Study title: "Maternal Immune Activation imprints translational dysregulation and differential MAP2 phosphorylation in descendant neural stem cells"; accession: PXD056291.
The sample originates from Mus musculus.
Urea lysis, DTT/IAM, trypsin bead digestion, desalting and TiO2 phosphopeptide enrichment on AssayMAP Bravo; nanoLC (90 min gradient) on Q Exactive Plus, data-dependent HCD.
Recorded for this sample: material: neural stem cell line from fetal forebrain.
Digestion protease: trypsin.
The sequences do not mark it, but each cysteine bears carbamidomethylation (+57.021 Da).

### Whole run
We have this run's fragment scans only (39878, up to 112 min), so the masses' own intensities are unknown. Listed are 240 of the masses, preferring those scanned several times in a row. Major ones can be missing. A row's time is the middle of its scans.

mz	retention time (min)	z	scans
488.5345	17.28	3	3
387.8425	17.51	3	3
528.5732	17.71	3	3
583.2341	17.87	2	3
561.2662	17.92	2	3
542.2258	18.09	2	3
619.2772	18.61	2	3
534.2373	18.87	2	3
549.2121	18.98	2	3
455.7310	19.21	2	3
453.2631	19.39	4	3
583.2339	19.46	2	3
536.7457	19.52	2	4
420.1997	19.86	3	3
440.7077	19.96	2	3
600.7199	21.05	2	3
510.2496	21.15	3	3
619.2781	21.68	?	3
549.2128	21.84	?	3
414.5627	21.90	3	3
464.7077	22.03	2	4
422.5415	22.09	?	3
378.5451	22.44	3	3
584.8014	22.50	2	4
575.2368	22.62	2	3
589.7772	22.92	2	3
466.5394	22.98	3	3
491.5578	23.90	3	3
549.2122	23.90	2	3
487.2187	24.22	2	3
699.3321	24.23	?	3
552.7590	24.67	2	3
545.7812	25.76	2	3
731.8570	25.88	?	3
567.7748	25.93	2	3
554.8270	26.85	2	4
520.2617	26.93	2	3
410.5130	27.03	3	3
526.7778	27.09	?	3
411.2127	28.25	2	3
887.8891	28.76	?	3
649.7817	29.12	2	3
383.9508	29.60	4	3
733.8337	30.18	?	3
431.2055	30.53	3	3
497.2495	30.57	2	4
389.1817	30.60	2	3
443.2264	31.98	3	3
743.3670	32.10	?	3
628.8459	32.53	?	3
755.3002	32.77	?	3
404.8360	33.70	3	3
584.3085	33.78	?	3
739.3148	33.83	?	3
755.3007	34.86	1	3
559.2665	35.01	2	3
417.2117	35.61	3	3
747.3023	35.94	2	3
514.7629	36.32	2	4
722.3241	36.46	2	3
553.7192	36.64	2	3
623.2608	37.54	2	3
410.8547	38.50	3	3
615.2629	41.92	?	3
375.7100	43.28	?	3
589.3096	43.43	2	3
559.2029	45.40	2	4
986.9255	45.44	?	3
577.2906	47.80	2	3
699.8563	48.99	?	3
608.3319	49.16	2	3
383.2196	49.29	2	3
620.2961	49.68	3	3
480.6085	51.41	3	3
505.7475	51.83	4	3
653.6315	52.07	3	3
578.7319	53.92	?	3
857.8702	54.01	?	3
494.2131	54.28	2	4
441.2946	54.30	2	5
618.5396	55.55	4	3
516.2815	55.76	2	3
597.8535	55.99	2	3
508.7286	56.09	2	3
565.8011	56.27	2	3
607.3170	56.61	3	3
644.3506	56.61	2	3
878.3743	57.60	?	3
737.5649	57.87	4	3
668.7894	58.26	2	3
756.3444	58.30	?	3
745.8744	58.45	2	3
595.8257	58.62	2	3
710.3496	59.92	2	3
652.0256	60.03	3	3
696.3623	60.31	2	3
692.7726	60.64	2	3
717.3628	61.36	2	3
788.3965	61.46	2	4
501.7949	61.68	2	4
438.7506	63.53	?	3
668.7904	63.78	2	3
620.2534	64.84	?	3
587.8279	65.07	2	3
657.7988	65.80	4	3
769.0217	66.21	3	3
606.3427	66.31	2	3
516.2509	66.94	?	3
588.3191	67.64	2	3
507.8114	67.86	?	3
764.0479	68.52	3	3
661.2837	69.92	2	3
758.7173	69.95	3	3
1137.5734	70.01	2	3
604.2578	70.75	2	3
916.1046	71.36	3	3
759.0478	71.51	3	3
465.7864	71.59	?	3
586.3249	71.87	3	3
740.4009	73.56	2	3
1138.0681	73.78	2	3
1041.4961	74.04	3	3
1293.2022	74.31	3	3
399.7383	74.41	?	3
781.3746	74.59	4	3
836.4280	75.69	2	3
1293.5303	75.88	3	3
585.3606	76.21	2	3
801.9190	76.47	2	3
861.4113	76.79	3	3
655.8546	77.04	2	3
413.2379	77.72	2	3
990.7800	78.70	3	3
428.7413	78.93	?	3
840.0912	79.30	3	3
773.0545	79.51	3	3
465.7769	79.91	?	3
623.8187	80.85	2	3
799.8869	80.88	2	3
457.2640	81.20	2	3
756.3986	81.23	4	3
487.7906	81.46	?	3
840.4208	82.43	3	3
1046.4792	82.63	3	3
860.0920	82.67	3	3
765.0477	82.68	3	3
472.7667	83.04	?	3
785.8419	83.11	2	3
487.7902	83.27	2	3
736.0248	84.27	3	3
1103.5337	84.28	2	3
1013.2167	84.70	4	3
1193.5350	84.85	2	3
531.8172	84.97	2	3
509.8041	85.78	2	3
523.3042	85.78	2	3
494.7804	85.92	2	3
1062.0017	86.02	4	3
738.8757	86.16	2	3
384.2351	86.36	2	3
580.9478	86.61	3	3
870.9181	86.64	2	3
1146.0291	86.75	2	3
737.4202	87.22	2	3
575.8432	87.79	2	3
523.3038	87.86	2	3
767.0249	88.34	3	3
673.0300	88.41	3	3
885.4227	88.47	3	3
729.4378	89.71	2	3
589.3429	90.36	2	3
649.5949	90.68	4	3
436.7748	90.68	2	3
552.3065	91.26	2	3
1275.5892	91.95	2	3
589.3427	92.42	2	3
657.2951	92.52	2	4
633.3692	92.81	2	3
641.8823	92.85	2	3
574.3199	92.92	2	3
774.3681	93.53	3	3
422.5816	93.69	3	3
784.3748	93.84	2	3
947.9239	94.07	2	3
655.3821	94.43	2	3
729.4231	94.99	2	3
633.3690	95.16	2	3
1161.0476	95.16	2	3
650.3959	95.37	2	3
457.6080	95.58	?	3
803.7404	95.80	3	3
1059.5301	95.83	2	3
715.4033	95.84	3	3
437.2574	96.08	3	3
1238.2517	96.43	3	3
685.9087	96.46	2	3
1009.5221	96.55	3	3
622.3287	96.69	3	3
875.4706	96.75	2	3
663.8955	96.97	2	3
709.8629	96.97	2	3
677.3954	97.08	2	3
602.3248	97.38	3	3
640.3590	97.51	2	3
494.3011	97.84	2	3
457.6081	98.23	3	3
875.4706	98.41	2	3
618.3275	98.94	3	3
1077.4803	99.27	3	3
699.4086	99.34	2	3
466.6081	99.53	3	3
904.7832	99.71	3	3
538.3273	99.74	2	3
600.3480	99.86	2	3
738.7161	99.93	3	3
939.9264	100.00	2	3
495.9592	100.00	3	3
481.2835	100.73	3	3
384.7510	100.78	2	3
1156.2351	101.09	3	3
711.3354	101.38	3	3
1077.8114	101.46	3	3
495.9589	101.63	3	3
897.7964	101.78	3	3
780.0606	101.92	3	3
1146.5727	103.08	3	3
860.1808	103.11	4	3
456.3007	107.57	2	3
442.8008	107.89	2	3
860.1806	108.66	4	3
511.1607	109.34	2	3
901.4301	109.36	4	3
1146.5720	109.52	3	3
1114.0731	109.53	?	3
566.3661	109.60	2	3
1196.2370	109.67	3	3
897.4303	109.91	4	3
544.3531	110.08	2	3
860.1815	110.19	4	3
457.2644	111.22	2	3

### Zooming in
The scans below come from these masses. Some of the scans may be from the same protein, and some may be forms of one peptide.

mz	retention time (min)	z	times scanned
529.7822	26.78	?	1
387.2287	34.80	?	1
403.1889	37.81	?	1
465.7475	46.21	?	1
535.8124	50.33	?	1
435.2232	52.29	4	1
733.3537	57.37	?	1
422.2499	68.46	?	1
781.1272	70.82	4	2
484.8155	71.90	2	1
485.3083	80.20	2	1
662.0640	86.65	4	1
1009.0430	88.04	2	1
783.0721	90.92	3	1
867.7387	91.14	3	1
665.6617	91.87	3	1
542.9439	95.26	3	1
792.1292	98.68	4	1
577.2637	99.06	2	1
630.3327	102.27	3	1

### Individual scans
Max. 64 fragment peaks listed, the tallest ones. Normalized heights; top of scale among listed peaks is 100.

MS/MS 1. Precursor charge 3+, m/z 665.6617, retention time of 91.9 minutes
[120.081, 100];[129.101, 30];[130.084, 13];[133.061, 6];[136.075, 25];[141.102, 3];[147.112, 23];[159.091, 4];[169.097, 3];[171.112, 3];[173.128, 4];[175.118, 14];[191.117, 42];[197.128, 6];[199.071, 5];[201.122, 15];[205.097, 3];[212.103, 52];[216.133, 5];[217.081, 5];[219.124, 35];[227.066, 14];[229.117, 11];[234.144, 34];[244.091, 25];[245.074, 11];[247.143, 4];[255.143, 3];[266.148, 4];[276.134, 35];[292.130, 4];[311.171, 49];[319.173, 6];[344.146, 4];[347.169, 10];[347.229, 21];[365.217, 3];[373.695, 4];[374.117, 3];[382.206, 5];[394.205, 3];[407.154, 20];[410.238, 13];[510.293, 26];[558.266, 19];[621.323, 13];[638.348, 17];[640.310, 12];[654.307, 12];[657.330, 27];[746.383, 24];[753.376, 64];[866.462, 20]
Matches:
1) AFGAPNVVEDEIDQYLSK	high, 99%
Source protein: Nuclear protein localization protein 4 homolog (Nploc4, P60670)
Peak assignments: 120.081 [imm(F)] | 129.101 [y1-H2O] | 130.084 [y1-NH3] | 136.075 [imm(Y)] | 141.102 [AP-CO internal] | 147.112 [y1] | 169.097 [AP internal] | 173.128 [LS-CO internal] | 191.117 [a2] | 201.122 [LS internal] | 205.097 [FG internal] | 212.103 [PN internal] | 216.133 [y2-H2O] | 217.081 [ED-CO internal] | 227.066 [ED-H2O internal] | 229.117 [VE internal] | 234.144 [y2] | 244.091 [DQ internal] | 245.074 [ED internal] | 276.134 [b3] | 292.130 [QY internal] | 311.171 [y5-NH3^2] | 319.173 [a4] | 344.146 [VED internal] | 347.169 [b4] | 347.229 [y3] | 374.117 [EDE internal] | 382.206 [APNV internal] | 407.154 [DQY internal] | 410.238 [PNVV internal] | 510.293 [y4] | 558.266 [b6] | 621.323 [y5-NH3] | 638.348 [y5] | 640.310 [b7-NH3] | 654.307 [PNVVED internal] | 657.330 [b7] | 753.376 [y6] | 866.462 [y7]

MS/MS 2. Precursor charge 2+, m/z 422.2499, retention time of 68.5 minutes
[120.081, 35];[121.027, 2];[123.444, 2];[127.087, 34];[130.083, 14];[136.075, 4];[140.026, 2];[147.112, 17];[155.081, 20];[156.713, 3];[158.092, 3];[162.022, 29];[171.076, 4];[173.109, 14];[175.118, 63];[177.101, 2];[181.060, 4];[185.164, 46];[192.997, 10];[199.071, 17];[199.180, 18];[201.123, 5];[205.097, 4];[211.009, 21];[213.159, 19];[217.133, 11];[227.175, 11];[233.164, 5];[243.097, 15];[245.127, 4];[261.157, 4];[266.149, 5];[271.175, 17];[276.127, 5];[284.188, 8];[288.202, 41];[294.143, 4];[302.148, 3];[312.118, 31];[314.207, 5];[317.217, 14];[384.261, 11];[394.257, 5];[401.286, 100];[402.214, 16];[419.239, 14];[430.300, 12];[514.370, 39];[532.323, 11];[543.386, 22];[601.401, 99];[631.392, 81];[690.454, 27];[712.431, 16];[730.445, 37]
Matches:
1) [Acetyl]-AESIIIR	high, 99%
Source protein: Nuclear protein localization protein 4 homolog (Nploc4, P60670)
Peak assignments: 158.092 [y1-NH3] | 175.118 [y1] | 199.180 [II-CO internal] | 201.123 [SI internal] | 227.175 [II internal] | 243.097 [b2] | 271.175 [y2-NH3] | 288.202 [y2] | 312.118 [b3-H2O] | 314.207 [SII internal] | 384.261 [y3-NH3] | 401.286 [y3] | 514.370 [y4] | 601.401 [y5] | 712.431 [y6-H2O] | 730.445 [y6]
Another precursor seems to contribute: GPFLLGIK (2+, m/z 422.77): 147.112 [y1] | 155.081 [b2] | 302.148 [b3] | 317.217 [y3] | 430.300 [y4] | 543.386 [y5] | 690.454 [y6]

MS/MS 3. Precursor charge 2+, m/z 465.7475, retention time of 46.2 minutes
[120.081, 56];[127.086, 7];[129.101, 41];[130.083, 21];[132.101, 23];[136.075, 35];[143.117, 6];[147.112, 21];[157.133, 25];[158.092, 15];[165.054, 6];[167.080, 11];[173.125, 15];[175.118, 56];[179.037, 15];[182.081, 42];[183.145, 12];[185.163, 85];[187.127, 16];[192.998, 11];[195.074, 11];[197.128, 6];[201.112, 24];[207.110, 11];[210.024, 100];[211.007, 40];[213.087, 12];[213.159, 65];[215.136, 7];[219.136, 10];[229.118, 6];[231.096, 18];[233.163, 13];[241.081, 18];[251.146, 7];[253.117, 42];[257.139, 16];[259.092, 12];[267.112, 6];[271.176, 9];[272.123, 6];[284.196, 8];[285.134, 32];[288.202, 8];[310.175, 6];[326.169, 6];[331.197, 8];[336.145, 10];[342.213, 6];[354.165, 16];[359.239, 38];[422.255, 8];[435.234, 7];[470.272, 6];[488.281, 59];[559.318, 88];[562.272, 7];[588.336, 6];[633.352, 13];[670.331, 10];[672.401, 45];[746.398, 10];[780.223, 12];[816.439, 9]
Matches:
1) EELAEALR	high, 99%
Source protein: DNA replication licensing factor MCM4 (Mcm4, P49717)
Peak assignments: 158.092 [y1-NH3] | 175.118 [y1] | 231.096 [a2] | 241.081 [b2-H2O] | 259.092 [b2] | 271.176 [y2-NH3] | 272.123 [AEA internal] | 288.202 [y2] | 342.213 [y3-NH3] | 354.165 [b3-H2O] | 359.239 [y3] | 470.272 [y4-H2O] | 488.281 [y4] | 559.318 [y5] | 672.401 [y6]

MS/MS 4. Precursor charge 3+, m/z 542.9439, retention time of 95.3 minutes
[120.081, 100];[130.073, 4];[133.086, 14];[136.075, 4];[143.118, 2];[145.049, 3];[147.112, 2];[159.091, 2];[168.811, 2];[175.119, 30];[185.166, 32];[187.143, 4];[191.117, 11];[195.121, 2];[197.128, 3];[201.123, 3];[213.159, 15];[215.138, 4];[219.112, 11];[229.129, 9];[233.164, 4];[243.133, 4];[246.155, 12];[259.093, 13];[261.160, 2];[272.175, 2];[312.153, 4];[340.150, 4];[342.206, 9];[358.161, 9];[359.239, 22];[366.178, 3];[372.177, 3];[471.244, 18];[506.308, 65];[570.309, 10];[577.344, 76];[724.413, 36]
Matches:
1) VIEEVSDMFAFIAR	high, 99%
Source protein: Prolyl endopeptidase (Prep, Q9QUR6)
Peak assignments: 120.081 [imm(F)] | 175.119 [y1] | 185.166 [a2] | 191.117 [FA-CO internal] | 213.159 [b2] | 215.138 [IE-CO internal] | 219.112 [FA internal] | 229.129 [y2-NH3] | 233.164 [FI-CO internal] | 243.133 [IE internal] | 246.155 [y2] | 259.093 [EE internal] | 261.160 [FI internal] | 340.150 [EEV-H2O internal] | 358.161 [EEV internal] | 359.239 [y3] | 366.178 [FAF internal] | 372.177 [IEE internal] | 471.244 [b4] | 506.308 [y4] | 570.309 [b5] | 577.344 [y5] | 724.413 [y6]

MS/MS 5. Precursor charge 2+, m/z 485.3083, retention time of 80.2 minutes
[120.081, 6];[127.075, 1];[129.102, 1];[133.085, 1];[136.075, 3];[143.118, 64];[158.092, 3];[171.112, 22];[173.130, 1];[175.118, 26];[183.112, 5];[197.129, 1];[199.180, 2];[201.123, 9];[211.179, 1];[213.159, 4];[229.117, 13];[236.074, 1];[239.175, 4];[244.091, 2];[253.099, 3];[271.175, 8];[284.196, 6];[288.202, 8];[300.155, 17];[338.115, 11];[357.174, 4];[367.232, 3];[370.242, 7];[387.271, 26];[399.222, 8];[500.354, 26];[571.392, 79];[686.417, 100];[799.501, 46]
Matches:
1) GLLN[Deamidated]AIVIR	high, 99%
Source protein: Ornithine aminotransferase, mitochondrial (Oat, P29758)
Peak assignments: 143.118 [a2] | 158.092 [y1-NH3] | 171.112 [b2] | 175.118 [y1] | 201.123 [LN[Deamidated]-CO internal] | 213.159 [IV internal] | 229.117 [LN[Deamidated] internal] | 271.175 [y2-NH3] | 284.196 [b3] | 288.202 [y2] | 300.155 [LN[Deamidated]A internal] | 370.242 [y3-NH3] | 387.271 [y3] | 399.222 [b4] | 500.354 [y4] | 571.392 [y5] | 686.417 [y6] | 799.501 [y7]

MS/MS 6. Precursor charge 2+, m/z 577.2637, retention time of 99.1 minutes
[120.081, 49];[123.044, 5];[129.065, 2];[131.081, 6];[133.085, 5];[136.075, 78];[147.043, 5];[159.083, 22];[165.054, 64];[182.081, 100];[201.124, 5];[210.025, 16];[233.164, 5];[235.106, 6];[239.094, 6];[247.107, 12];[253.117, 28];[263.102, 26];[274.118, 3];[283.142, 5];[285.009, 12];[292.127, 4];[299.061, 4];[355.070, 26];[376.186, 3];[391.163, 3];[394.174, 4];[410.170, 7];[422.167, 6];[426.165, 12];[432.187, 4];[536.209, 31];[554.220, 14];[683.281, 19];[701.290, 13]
Matches:
1) QYFDFLSAY	high, 99%
Source protein: Ornithine aminotransferase, mitochondrial (Oat, P29758)
Peak assignments: 120.081 [imm(F)] | 136.075 [imm(Y)] | 182.081 [y1] | 201.124 [LS internal] | 235.106 [y2-H2O] | 253.117 [y2] | 263.102 [FD internal] | 274.118 [b2-H2O] | 292.127 [b2] | 376.186 [DFL internal] | 410.170 [FDF internal] | 422.167 [b3-NH3] | 426.165 [YFD internal] | 536.209 [b4-H2O] | 554.220 [b4] | 683.281 [b5-H2O] | 701.290 [b5]

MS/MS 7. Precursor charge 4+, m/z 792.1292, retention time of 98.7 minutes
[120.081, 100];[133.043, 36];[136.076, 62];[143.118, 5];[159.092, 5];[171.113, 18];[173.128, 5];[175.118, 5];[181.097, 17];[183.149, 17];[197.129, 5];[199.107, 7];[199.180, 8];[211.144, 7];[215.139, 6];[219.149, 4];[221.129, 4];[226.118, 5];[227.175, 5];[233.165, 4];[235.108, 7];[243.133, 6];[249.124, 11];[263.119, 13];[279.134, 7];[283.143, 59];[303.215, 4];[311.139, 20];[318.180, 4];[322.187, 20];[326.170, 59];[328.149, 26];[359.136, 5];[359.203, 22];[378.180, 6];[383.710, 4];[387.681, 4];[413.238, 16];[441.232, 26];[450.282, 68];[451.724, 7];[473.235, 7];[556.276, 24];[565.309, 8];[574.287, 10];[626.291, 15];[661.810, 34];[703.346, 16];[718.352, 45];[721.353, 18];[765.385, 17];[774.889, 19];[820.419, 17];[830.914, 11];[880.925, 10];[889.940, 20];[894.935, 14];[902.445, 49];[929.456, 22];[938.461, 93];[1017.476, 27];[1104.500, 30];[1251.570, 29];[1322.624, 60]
Matches:
1) FYPLDFTFVCPTEIIAFSDHAEDFRK	high, 99%
Source protein: Peroxiredoxin-2 (Prdx2, Q61171)
Peak assignments: 120.081 [imm(F)] | 133.043 [imm(C(cam))] | 136.076 [imm(Y)] | 171.113 [PT-CO internal] | 181.097 [PT-H2O internal] | 183.149 [PL-CO internal] | 199.107 [PT internal] | 199.180 [II-CO internal] | 211.144 [PL internal] | 215.139 [EI-CO internal] | 221.129 [FT-CO internal] | 227.175 [II internal] | 235.108 [FS internal] | 243.133 [EI internal] | 249.124 [FT internal] | 283.143 [a2] | 303.215 [y2] | 311.139 [b2] | 326.170 [PLD internal] | 328.149 [PTE internal] | 359.136 [CPT internal] | 441.232 [PTEI internal] | 450.282 [y3] | 451.724 [y7^2] | 565.309 [y4] | 574.287 [PLDFT internal] | 626.291 [y10^2] | 661.810 [y11^2] | 718.352 [y12^2] | 721.353 [PLDFTF internal] | 765.385 [y6] | 774.889 [y13^2] | 830.914 [y14-NH3^2] | 880.925 [y15-H2O^2] | 889.940 [y15^2] | 902.445 [y7] | 929.456 [y16-H2O^2] | 938.461 [y16^2] | 1017.476 [y8] | 1104.500 [y9] | 1251.570 [y10] | 1322.624 [y11]

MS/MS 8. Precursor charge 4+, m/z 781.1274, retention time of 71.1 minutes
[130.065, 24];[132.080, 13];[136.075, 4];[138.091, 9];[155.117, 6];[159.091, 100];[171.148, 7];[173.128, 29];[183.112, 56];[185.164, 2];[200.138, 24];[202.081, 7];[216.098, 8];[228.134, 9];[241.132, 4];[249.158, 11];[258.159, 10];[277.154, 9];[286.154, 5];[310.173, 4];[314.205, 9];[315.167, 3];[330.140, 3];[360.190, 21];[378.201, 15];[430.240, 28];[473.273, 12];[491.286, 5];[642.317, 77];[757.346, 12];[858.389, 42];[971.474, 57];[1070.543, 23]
Matches: no reliable match

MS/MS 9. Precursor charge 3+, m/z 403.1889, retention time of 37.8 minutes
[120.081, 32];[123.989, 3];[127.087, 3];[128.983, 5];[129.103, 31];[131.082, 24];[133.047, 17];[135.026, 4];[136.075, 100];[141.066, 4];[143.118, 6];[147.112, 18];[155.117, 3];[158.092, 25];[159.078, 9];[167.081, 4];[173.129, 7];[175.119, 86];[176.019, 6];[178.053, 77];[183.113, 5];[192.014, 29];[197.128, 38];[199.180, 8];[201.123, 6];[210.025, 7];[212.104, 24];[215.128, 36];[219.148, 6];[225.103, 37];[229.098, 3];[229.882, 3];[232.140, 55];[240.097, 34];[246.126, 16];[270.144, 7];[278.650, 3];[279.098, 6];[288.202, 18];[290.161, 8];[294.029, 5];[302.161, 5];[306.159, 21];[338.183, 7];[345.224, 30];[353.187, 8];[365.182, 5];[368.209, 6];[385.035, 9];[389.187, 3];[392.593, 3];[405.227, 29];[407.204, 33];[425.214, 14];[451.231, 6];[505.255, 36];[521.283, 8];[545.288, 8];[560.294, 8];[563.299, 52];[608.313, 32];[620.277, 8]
Matches:
1) HSLSYDCIGR	high, 99%
Source protein: Hydroxymethylglutaryl-CoA synthase, cytoplasmic (Hmgcs1, Q8JZK9)
Peak assignments: 136.075 [imm(Y)] | 158.092 [y1-NH3] | 175.119 [y1] | 232.140 [y2] | 338.183 [b3] | 345.224 [y3] | 407.204 [b4-H2O] | 425.214 [b4] | 505.255 [y4] | 620.277 [y5]

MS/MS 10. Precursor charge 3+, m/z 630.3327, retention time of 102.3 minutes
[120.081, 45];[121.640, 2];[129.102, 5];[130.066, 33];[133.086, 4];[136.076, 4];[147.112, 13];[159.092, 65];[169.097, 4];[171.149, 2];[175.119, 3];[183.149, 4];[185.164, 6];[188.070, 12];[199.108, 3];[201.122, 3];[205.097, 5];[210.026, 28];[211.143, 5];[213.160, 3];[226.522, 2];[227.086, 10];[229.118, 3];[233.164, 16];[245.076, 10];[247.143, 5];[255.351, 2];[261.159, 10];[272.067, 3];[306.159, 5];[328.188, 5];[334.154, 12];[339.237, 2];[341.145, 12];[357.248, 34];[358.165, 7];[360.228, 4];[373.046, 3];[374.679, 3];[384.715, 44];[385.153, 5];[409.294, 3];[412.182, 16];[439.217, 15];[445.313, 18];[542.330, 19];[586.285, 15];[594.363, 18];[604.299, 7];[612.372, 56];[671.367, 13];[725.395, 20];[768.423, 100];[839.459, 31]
Matches:
1) EDLVFIFWAPENAPLK	high, 99%
Source protein: Cofilin-1 (Cfl1, P18760)
Peak assignments: 120.081 [imm(F)] | 129.102 [y1-H2O] | 147.112 [y1] | 159.092 [imm(W)] | 169.097 [AP internal] | 183.149 [PL-CO internal] | 185.164 [LV-CO internal] | 201.122 [DL-CO internal] | 211.143 [PL internal] | 213.160 [LV internal] | 229.118 [DL internal] | 233.164 [FI-CO internal] | 245.076 [b2] | 247.143 [VF internal] | 261.159 [FI internal] | 306.159 [FW-CO internal] | 328.188 [DLV internal] | 334.154 [FW internal] | 339.237 [y3-H2O] | 341.145 [PEN internal] | 357.248 [y3] | 358.165 [b3] | 360.228 [LVF internal] | 384.715 [y7^2] | 412.182 [APEN internal] | 439.217 [b4-H2O] | 542.330 [y5] | 586.285 [b5-H2O] | 604.299 [b5] | 671.367 [y6] | 768.423 [y7] | 839.459 [y8]

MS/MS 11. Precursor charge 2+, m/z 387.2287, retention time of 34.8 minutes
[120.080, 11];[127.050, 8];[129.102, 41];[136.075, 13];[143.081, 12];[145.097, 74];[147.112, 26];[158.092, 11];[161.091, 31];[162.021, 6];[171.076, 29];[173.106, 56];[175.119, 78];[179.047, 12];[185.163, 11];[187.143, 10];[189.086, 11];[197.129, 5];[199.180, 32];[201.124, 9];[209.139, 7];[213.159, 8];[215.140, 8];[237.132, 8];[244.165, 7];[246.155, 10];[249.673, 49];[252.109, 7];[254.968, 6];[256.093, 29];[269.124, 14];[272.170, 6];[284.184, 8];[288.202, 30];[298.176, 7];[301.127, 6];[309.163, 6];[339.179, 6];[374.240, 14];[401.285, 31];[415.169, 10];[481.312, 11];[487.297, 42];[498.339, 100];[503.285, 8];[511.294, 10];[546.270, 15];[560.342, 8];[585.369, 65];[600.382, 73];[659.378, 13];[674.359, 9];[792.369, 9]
Matches:
1) TSSPLLR	high, 99%
Source protein: NADH:ubiquinone oxidoreductase core subunit V3 (Ndufv3, Q3U422)
Peak assignments: 158.092 [y1-NH3] | 161.091 [a2] | 171.076 [b2-H2O] | 175.119 [y1] | 189.086 [b2] | 249.673 [y4^2] | 284.184 [y5-H2O^2] | 288.202 [y2] | 298.176 [SPL internal] | 401.285 [y3] | 481.312 [y4-NH3] | 498.339 [y4] | 585.369 [y5]

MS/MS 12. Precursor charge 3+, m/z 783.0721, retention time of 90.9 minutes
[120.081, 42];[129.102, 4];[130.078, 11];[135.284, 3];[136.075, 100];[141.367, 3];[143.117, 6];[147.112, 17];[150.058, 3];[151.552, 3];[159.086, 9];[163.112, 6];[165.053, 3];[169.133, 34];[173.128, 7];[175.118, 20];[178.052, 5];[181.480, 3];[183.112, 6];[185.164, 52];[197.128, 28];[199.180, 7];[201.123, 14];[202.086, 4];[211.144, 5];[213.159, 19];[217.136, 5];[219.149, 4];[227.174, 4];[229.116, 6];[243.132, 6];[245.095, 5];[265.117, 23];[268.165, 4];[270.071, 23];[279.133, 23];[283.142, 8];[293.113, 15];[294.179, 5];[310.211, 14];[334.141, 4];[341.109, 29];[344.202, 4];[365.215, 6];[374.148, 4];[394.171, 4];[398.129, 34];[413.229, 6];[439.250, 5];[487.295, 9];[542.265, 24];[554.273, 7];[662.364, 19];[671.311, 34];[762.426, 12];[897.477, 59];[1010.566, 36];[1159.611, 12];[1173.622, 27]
Matches:
1) VIPVLEDNYMYLIIEEHTR	high, 99%
Source protein: Hydroxyacylglutathione hydrolase-like protein (Haghl, Q9DB32)
Peak assignments: 136.075 [imm(Y)] | 169.133 [PV-CO internal] | 175.118 [y1] | 185.164 [a2] | 197.128 [PV internal] | 199.180 [LI-CO internal] | 211.144 [IP internal] | 213.159 [b2] | 227.174 [LI internal] | 243.132 [LE internal] | 310.211 [b3] | 413.229 [y3] | 542.265 [y4] | 671.311 [y5] | 897.477 [y7] | 1010.566 [y8] | 1173.622 [y9]

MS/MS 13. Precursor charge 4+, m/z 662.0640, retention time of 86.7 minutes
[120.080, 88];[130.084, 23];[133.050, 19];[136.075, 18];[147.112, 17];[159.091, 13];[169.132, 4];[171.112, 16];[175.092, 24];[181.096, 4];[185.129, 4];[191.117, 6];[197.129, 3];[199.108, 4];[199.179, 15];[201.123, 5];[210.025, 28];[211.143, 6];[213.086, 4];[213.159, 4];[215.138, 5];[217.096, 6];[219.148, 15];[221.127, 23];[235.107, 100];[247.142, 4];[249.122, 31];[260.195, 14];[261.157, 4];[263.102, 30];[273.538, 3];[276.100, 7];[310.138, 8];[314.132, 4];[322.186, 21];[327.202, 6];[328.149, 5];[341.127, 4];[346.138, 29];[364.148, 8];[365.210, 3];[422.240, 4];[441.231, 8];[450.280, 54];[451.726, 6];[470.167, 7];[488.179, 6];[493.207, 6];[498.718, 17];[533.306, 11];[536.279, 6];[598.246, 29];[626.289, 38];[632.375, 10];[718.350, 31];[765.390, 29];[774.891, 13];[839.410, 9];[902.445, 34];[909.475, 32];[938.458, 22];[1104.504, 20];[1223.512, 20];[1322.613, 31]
Compared with scan 7, this peptide measures about 520.26 Da lighter. The peaks in common include scan 7's y7, y7^2, y9, y10^2, y11, y12^2, y13^2 and y16^2.
Matches:
1) DFTFVCPTEIIAFSDHAEDFRK	high, 99%
Source protein: Peroxiredoxin-2 (Prdx2, Q61171)
Peak assignments: 120.080 [imm(F)] | 147.112 [y1] | 171.112 [PT-CO internal] | 181.096 [PT-H2O internal] | 185.129 [IA internal] | 199.108 [PT internal] | 219.148 [FV-CO internal] | 221.127 [FT-CO internal] | 235.107 [a2] | 247.142 [FV internal] | 249.122 [FT internal] | 263.102 [b2] | 310.138 [PTE-H2O internal] | 328.149 [PTE internal] | 346.138 [b3-H2O] | 364.148 [b3] | 441.231 [PTEI internal] | 450.280 [y3] | 451.726 [y7^2] | 488.179 [CPTE internal] | 493.207 [b4-H2O] | 626.289 [y10^2] | 718.350 [y12^2] | 765.390 [y6] | 774.891 [y13^2] | 839.410 [y14^2] | 902.445 [y7] | 938.458 [y16^2] | 1104.504 [y9] | 1322.613 [y11]

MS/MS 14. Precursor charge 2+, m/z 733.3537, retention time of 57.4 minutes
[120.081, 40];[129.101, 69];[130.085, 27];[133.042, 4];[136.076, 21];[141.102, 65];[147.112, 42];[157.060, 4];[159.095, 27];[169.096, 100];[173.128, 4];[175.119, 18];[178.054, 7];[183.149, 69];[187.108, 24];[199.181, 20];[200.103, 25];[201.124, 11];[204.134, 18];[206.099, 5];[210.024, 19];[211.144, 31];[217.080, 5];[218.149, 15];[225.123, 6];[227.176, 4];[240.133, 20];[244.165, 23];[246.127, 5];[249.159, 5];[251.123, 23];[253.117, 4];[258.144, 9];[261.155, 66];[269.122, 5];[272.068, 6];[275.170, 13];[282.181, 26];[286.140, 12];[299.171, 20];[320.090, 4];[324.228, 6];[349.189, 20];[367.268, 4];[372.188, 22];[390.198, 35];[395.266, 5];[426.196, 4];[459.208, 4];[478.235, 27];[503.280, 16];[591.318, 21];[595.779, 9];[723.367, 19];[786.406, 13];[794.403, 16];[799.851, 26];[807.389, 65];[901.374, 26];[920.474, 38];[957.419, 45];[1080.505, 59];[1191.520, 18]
Matches:
1) VSAQCLSEIEMAK	high, 99%
Source protein: Flotillin-1 (Flot1, O08917)
Peak assignments: 129.101 [y1-H2O] | 130.085 [y1-NH3] | 133.042 [imm(C(cam))] | 147.112 [y1] | 169.096 [b2-H2O] | 187.108 [b2] | 201.124 [y2-NH3] | 218.149 [y2] | 240.133 [b3-H2O] | 258.144 [b3] | 349.189 [y3] | 459.208 [SEIE internal] | 478.235 [y4] | 591.318 [y5] | 595.779 [y10-H2O^2] | 807.389 [y7] | 920.474 [y8] | 1080.505 [y9] | 1191.520 [y10-NH3]

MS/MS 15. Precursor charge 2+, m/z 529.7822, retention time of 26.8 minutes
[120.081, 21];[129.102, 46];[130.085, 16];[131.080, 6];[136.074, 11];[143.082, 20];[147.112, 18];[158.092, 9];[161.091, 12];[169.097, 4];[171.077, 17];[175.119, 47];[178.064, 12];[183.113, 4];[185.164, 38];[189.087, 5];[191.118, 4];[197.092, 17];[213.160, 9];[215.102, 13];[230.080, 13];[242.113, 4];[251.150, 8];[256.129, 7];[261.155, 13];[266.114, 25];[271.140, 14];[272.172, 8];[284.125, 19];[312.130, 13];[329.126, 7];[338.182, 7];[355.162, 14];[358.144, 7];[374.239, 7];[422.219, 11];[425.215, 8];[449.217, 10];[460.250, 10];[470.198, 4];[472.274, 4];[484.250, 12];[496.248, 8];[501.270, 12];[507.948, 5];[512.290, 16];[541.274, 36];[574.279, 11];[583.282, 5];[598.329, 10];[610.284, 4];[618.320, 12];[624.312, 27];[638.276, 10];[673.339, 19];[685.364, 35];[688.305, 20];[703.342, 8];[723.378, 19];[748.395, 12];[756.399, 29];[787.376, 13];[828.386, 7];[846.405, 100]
Matches:
1) VLGGNSATSPR	high, 98%
Source protein: TGF-beta-activated kinase 1 and MAP3K7-binding protein 2 (Tab2, Q99K90)
Peak assignments: 158.092 [y1-NH3] | 175.119 [y1] | 185.164 [a2] | 213.160 [b2] | 272.172 [y2] | 460.250 [y4] | 618.320 [y6] | 846.405 [y9]

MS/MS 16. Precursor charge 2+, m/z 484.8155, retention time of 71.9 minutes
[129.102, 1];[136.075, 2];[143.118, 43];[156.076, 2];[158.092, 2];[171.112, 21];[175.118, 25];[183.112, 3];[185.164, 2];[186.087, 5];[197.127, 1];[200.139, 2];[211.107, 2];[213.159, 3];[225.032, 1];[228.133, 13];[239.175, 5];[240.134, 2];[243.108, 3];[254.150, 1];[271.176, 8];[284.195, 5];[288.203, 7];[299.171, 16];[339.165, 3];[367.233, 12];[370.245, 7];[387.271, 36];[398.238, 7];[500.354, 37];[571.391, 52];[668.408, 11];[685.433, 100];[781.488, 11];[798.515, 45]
Relative to scan 5, this peptide measures about 0.99 Da lighter. Recurring here: that scan's b2, b3, y1, y2, y3, y4 and y5. Shifted by that mass: scan 5's b4 to 398.238, y6 to 685.433, y7 to 798.515.
Matches:
1) GLLNAIVIR	high, 99%
Source protein: Ornithine aminotransferase, mitochondrial (Oat, P29758)
Peak assignments: 143.118 [a2] | 158.092 [y1-NH3] | 171.112 [b2] | 175.118 [y1] | 185.164 [IV-CO internal] | 186.087 [NA internal] | 200.139 [LN-CO internal] | 213.159 [IV internal] | 228.133 [LN internal] | 271.176 [y2-NH3] | 284.195 [b3] | 288.203 [y2] | 299.171 [LNA internal] | 370.245 [y3-NH3] | 387.271 [y3] | 398.238 [b4] | 500.354 [y4] | 571.391 [y5] | 668.408 [y6-NH3] | 685.433 [y6] | 781.488 [y7-NH3] | 798.515 [y7]

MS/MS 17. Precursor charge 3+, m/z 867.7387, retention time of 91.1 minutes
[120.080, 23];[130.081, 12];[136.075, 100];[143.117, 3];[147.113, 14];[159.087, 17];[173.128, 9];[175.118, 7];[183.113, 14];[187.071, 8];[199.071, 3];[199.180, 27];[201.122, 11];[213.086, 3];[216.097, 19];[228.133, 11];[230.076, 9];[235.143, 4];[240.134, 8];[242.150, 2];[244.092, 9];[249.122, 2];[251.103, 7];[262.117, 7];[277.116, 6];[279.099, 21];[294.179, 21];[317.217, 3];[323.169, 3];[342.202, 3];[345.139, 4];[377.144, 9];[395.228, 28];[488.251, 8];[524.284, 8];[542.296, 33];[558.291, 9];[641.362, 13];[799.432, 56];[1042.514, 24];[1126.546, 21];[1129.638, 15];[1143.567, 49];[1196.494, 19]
Matches:
1) LIDNFEGEYDYVTNEGTVFTFK	fairly high, 90%
Source protein: Prolyl endopeptidase (Prep, Q9QUR6)
Peak assignments: 120.080 [imm(F)] | 136.075 [imm(Y)] | 147.113 [y1] | 173.128 [VT-CO internal] | 183.113 [VT-H2O internal] | 187.071 [EG internal] | 199.180 [a2] | 201.122 [VT internal] | 216.097 [TN internal] | 230.076 [DN internal] | 244.092 [NE internal] | 249.122 [FT internal] | 251.103 [YD-CO internal] | 262.117 [NF internal] | 277.116 [FE internal] | 279.099 [YD internal] | 294.179 [y2] | 342.202 [b3] | 345.139 [TNE internal] | 377.144 [DNF internal] | 395.228 [y3] | 524.284 [y4-H2O] | 542.296 [y4] | 641.362 [y5] | 799.432 [y7] | 1042.514 [y9] | 1126.546 [y10-NH3] | 1143.567 [y10] | 1196.494 [b10]

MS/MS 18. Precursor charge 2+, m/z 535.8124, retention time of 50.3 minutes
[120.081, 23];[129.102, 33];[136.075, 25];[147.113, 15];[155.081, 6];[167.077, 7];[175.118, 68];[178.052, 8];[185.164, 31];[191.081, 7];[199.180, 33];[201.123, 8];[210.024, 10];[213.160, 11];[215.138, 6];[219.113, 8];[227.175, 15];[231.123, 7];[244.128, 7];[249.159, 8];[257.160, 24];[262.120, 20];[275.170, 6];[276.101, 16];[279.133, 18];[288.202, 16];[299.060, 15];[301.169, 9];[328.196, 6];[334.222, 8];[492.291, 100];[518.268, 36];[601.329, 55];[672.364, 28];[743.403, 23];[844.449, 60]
Matches:
1) LLTAAPSELR	high, 99%
Source protein: RIKEN cDNA 2410002F23 gene (2410002F23Rik, Q3TE80)
Peak assignments: 175.118 [y1] | 199.180 [a2] | 227.175 [b2] | 244.128 [TAA internal] | 288.202 [y2] | 301.169 [y5^2] | 601.329 [y5] | 672.364 [y6] | 743.403 [y7] | 844.449 [y8]

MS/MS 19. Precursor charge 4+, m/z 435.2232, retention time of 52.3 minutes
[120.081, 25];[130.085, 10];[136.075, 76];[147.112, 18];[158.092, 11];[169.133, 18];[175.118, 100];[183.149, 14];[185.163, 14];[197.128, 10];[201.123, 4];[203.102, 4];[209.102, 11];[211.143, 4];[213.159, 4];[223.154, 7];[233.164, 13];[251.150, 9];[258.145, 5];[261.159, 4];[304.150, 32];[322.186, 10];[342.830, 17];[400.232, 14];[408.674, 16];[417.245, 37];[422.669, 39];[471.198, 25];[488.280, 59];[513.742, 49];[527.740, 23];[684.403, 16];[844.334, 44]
Matches:
1) YGAHN[Deamidated]YHPLPVALER	medium, 80%
Source protein: Ornithine aminotransferase, mitochondrial (Oat, P29758), if the peptide is right
Peak assignments: 136.075 [imm(Y)] | 158.092 [y1-NH3] | 169.133 [PV-CO internal] | 175.118 [y1] | 183.149 [PL-CO internal] | 197.128 [PV internal] | 209.102 [AH internal] | 211.143 [PL internal] | 417.245 [y3] | 422.669 [b7^2] | 471.198 [b8^2] | 488.280 [y4] | 527.740 [b9^2] | 684.403 [y6] | 844.334 [b7]

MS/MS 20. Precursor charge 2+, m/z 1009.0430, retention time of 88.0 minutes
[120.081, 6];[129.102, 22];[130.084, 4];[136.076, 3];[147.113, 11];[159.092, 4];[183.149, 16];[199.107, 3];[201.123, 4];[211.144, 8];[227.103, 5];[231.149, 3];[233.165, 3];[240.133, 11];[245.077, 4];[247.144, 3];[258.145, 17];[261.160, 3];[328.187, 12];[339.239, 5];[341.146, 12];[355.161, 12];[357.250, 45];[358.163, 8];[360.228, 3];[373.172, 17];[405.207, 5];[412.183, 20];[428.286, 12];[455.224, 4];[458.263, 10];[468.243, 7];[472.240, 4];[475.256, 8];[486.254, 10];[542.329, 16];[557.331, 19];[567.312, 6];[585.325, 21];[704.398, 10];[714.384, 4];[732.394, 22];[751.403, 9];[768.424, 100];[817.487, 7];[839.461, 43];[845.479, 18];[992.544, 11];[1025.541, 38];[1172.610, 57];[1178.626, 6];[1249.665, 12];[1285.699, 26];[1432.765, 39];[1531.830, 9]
Against scan 10, the neutral mass is about 128.10 Da heavier. Shared peaks include scan 10's y1, y3, y5, y7 and y8. Shifted by that mass: that scan's b2 to 373.172 (b3 here), b3 to 486.254 (b4 here), b5 to 732.394 (b6 here).
Matches:
1) KEDLVFIFWAPENAPLK	high, 99%
Source protein: Cofilin-1 (Cfl1, P18760)
Peak assignments: 120.081 [imm(F)] | 129.102 [y1-H2O] | 130.084 [y1-NH3] | 147.113 [y1] | 159.092 [imm(W)] | 183.149 [PL-CO internal] | 199.107 [PE-CO internal] | 211.144 [PL internal] | 227.103 [PE internal] | 233.165 [FI-CO internal] | 240.133 [b2-H2O] | 245.077 [ED internal] | 247.144 [VF internal] | 258.145 [b2] | 261.160 [FI internal] | 328.187 [DLV internal] | 339.239 [y3-H2O] | 341.146 [PEN internal] | 355.161 [b3-H2O] | 357.250 [y3] | 358.163 [EDL internal] | 360.228 [LVF internal] | 373.172 [b3] | 412.183 [APEN internal] | 428.286 [y4] | 458.263 [a4] | 468.243 [b4-H2O] | 475.256 [DLVF internal] | 486.254 [b4] | 542.329 [y5] | 557.331 [a5] | 567.312 [b5-H2O] | 585.325 [b5] | 704.398 [a6] | 714.384 [b6-H2O] | 732.394 [b6] | 751.403 [y7-NH3] | 768.424 [y7] | 817.487 [a7] | 839.461 [y8] | 845.479 [b7] | 992.544 [b8] | 1025.541 [y9] | 1172.610 [y10] | 1178.626 [b9] | 1249.665 [b10] | 1285.699 [y11] | 1432.765 [y12] | 1531.830 [y13]

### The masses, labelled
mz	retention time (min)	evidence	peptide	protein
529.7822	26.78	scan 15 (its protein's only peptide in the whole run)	VLGGNSATSPR	Tab2 (rests on one peptide)
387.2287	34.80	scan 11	TSSPLLR	Ndufv3
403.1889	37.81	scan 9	HSLSYDCIGR	Hmgcs1
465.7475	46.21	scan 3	EELAEALR	Mcm4
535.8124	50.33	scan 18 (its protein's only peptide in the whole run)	LLTAAPSELR	RIKEN cDNA 2410002F23 gene (Q3TE80) (rests on one peptide)
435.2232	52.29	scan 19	YGAHN[Deamidated]YHPLPVALER (uncertain)	Oat, if the peptide is right
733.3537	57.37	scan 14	VSAQCLSEIEMAK	Flot1
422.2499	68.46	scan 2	[Acetyl]-AESIIIR	Nploc4
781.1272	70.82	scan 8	unlabelled	-
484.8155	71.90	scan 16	GLLNAIVIR	Oat
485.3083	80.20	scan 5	GLLN[Deamidated]AIVIR	Oat
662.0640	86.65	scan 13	DFTFVCPTEIIAFSDHAEDFRK	Prdx2
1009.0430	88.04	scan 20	KEDLVFIFWAPENAPLK	Cfl1
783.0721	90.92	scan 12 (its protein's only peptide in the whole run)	VIPVLEDNYMYLIIEEHTR	Haghl (rests on one peptide)
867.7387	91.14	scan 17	LIDNFEGEYDYVTNEGTVFTFK	Prep
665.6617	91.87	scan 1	AFGAPNVVEDEIDQYLSK	Nploc4
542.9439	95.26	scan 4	VIEEVSDMFAFIAR	Prep
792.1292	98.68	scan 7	FYPLDFTFVCPTEIIAFSDHAEDFRK	Prdx2
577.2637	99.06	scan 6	QYFDFLSAY	Oat
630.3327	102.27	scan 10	EDLVFIFWAPENAPLK	Cfl1

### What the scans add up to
- Scans 1 and 2: 2 peptides of Nuclear protein localization protein 4 homolog (Nploc4, P60670). These scans cover residues 2-8 and 99-116 of its 608 residues.
- Scans 4 and 17: 2 peptides of Prolyl endopeptidase (Prep, Q9QUR6). These scans cover residues 282-303 and 689-702 of its 710 residues.
- Scans 5, 6 and 16: 2 peptides of Ornithine aminotransferase, mitochondrial (Oat, P29758). These scans cover residues 77-85 and 375-383 of its 439 residues. Scan 19 may belong here too.
- Scans 7 and 13: 2 peptides of Peroxiredoxin-2 (Prdx2, Q61171). These scans cover residues 42-67 of its 198 residues.
- Scans 10 and 20: 2 peptides of Cofilin-1 (Cfl1, P18760). These scans cover residues 96-112 of its 166 residues.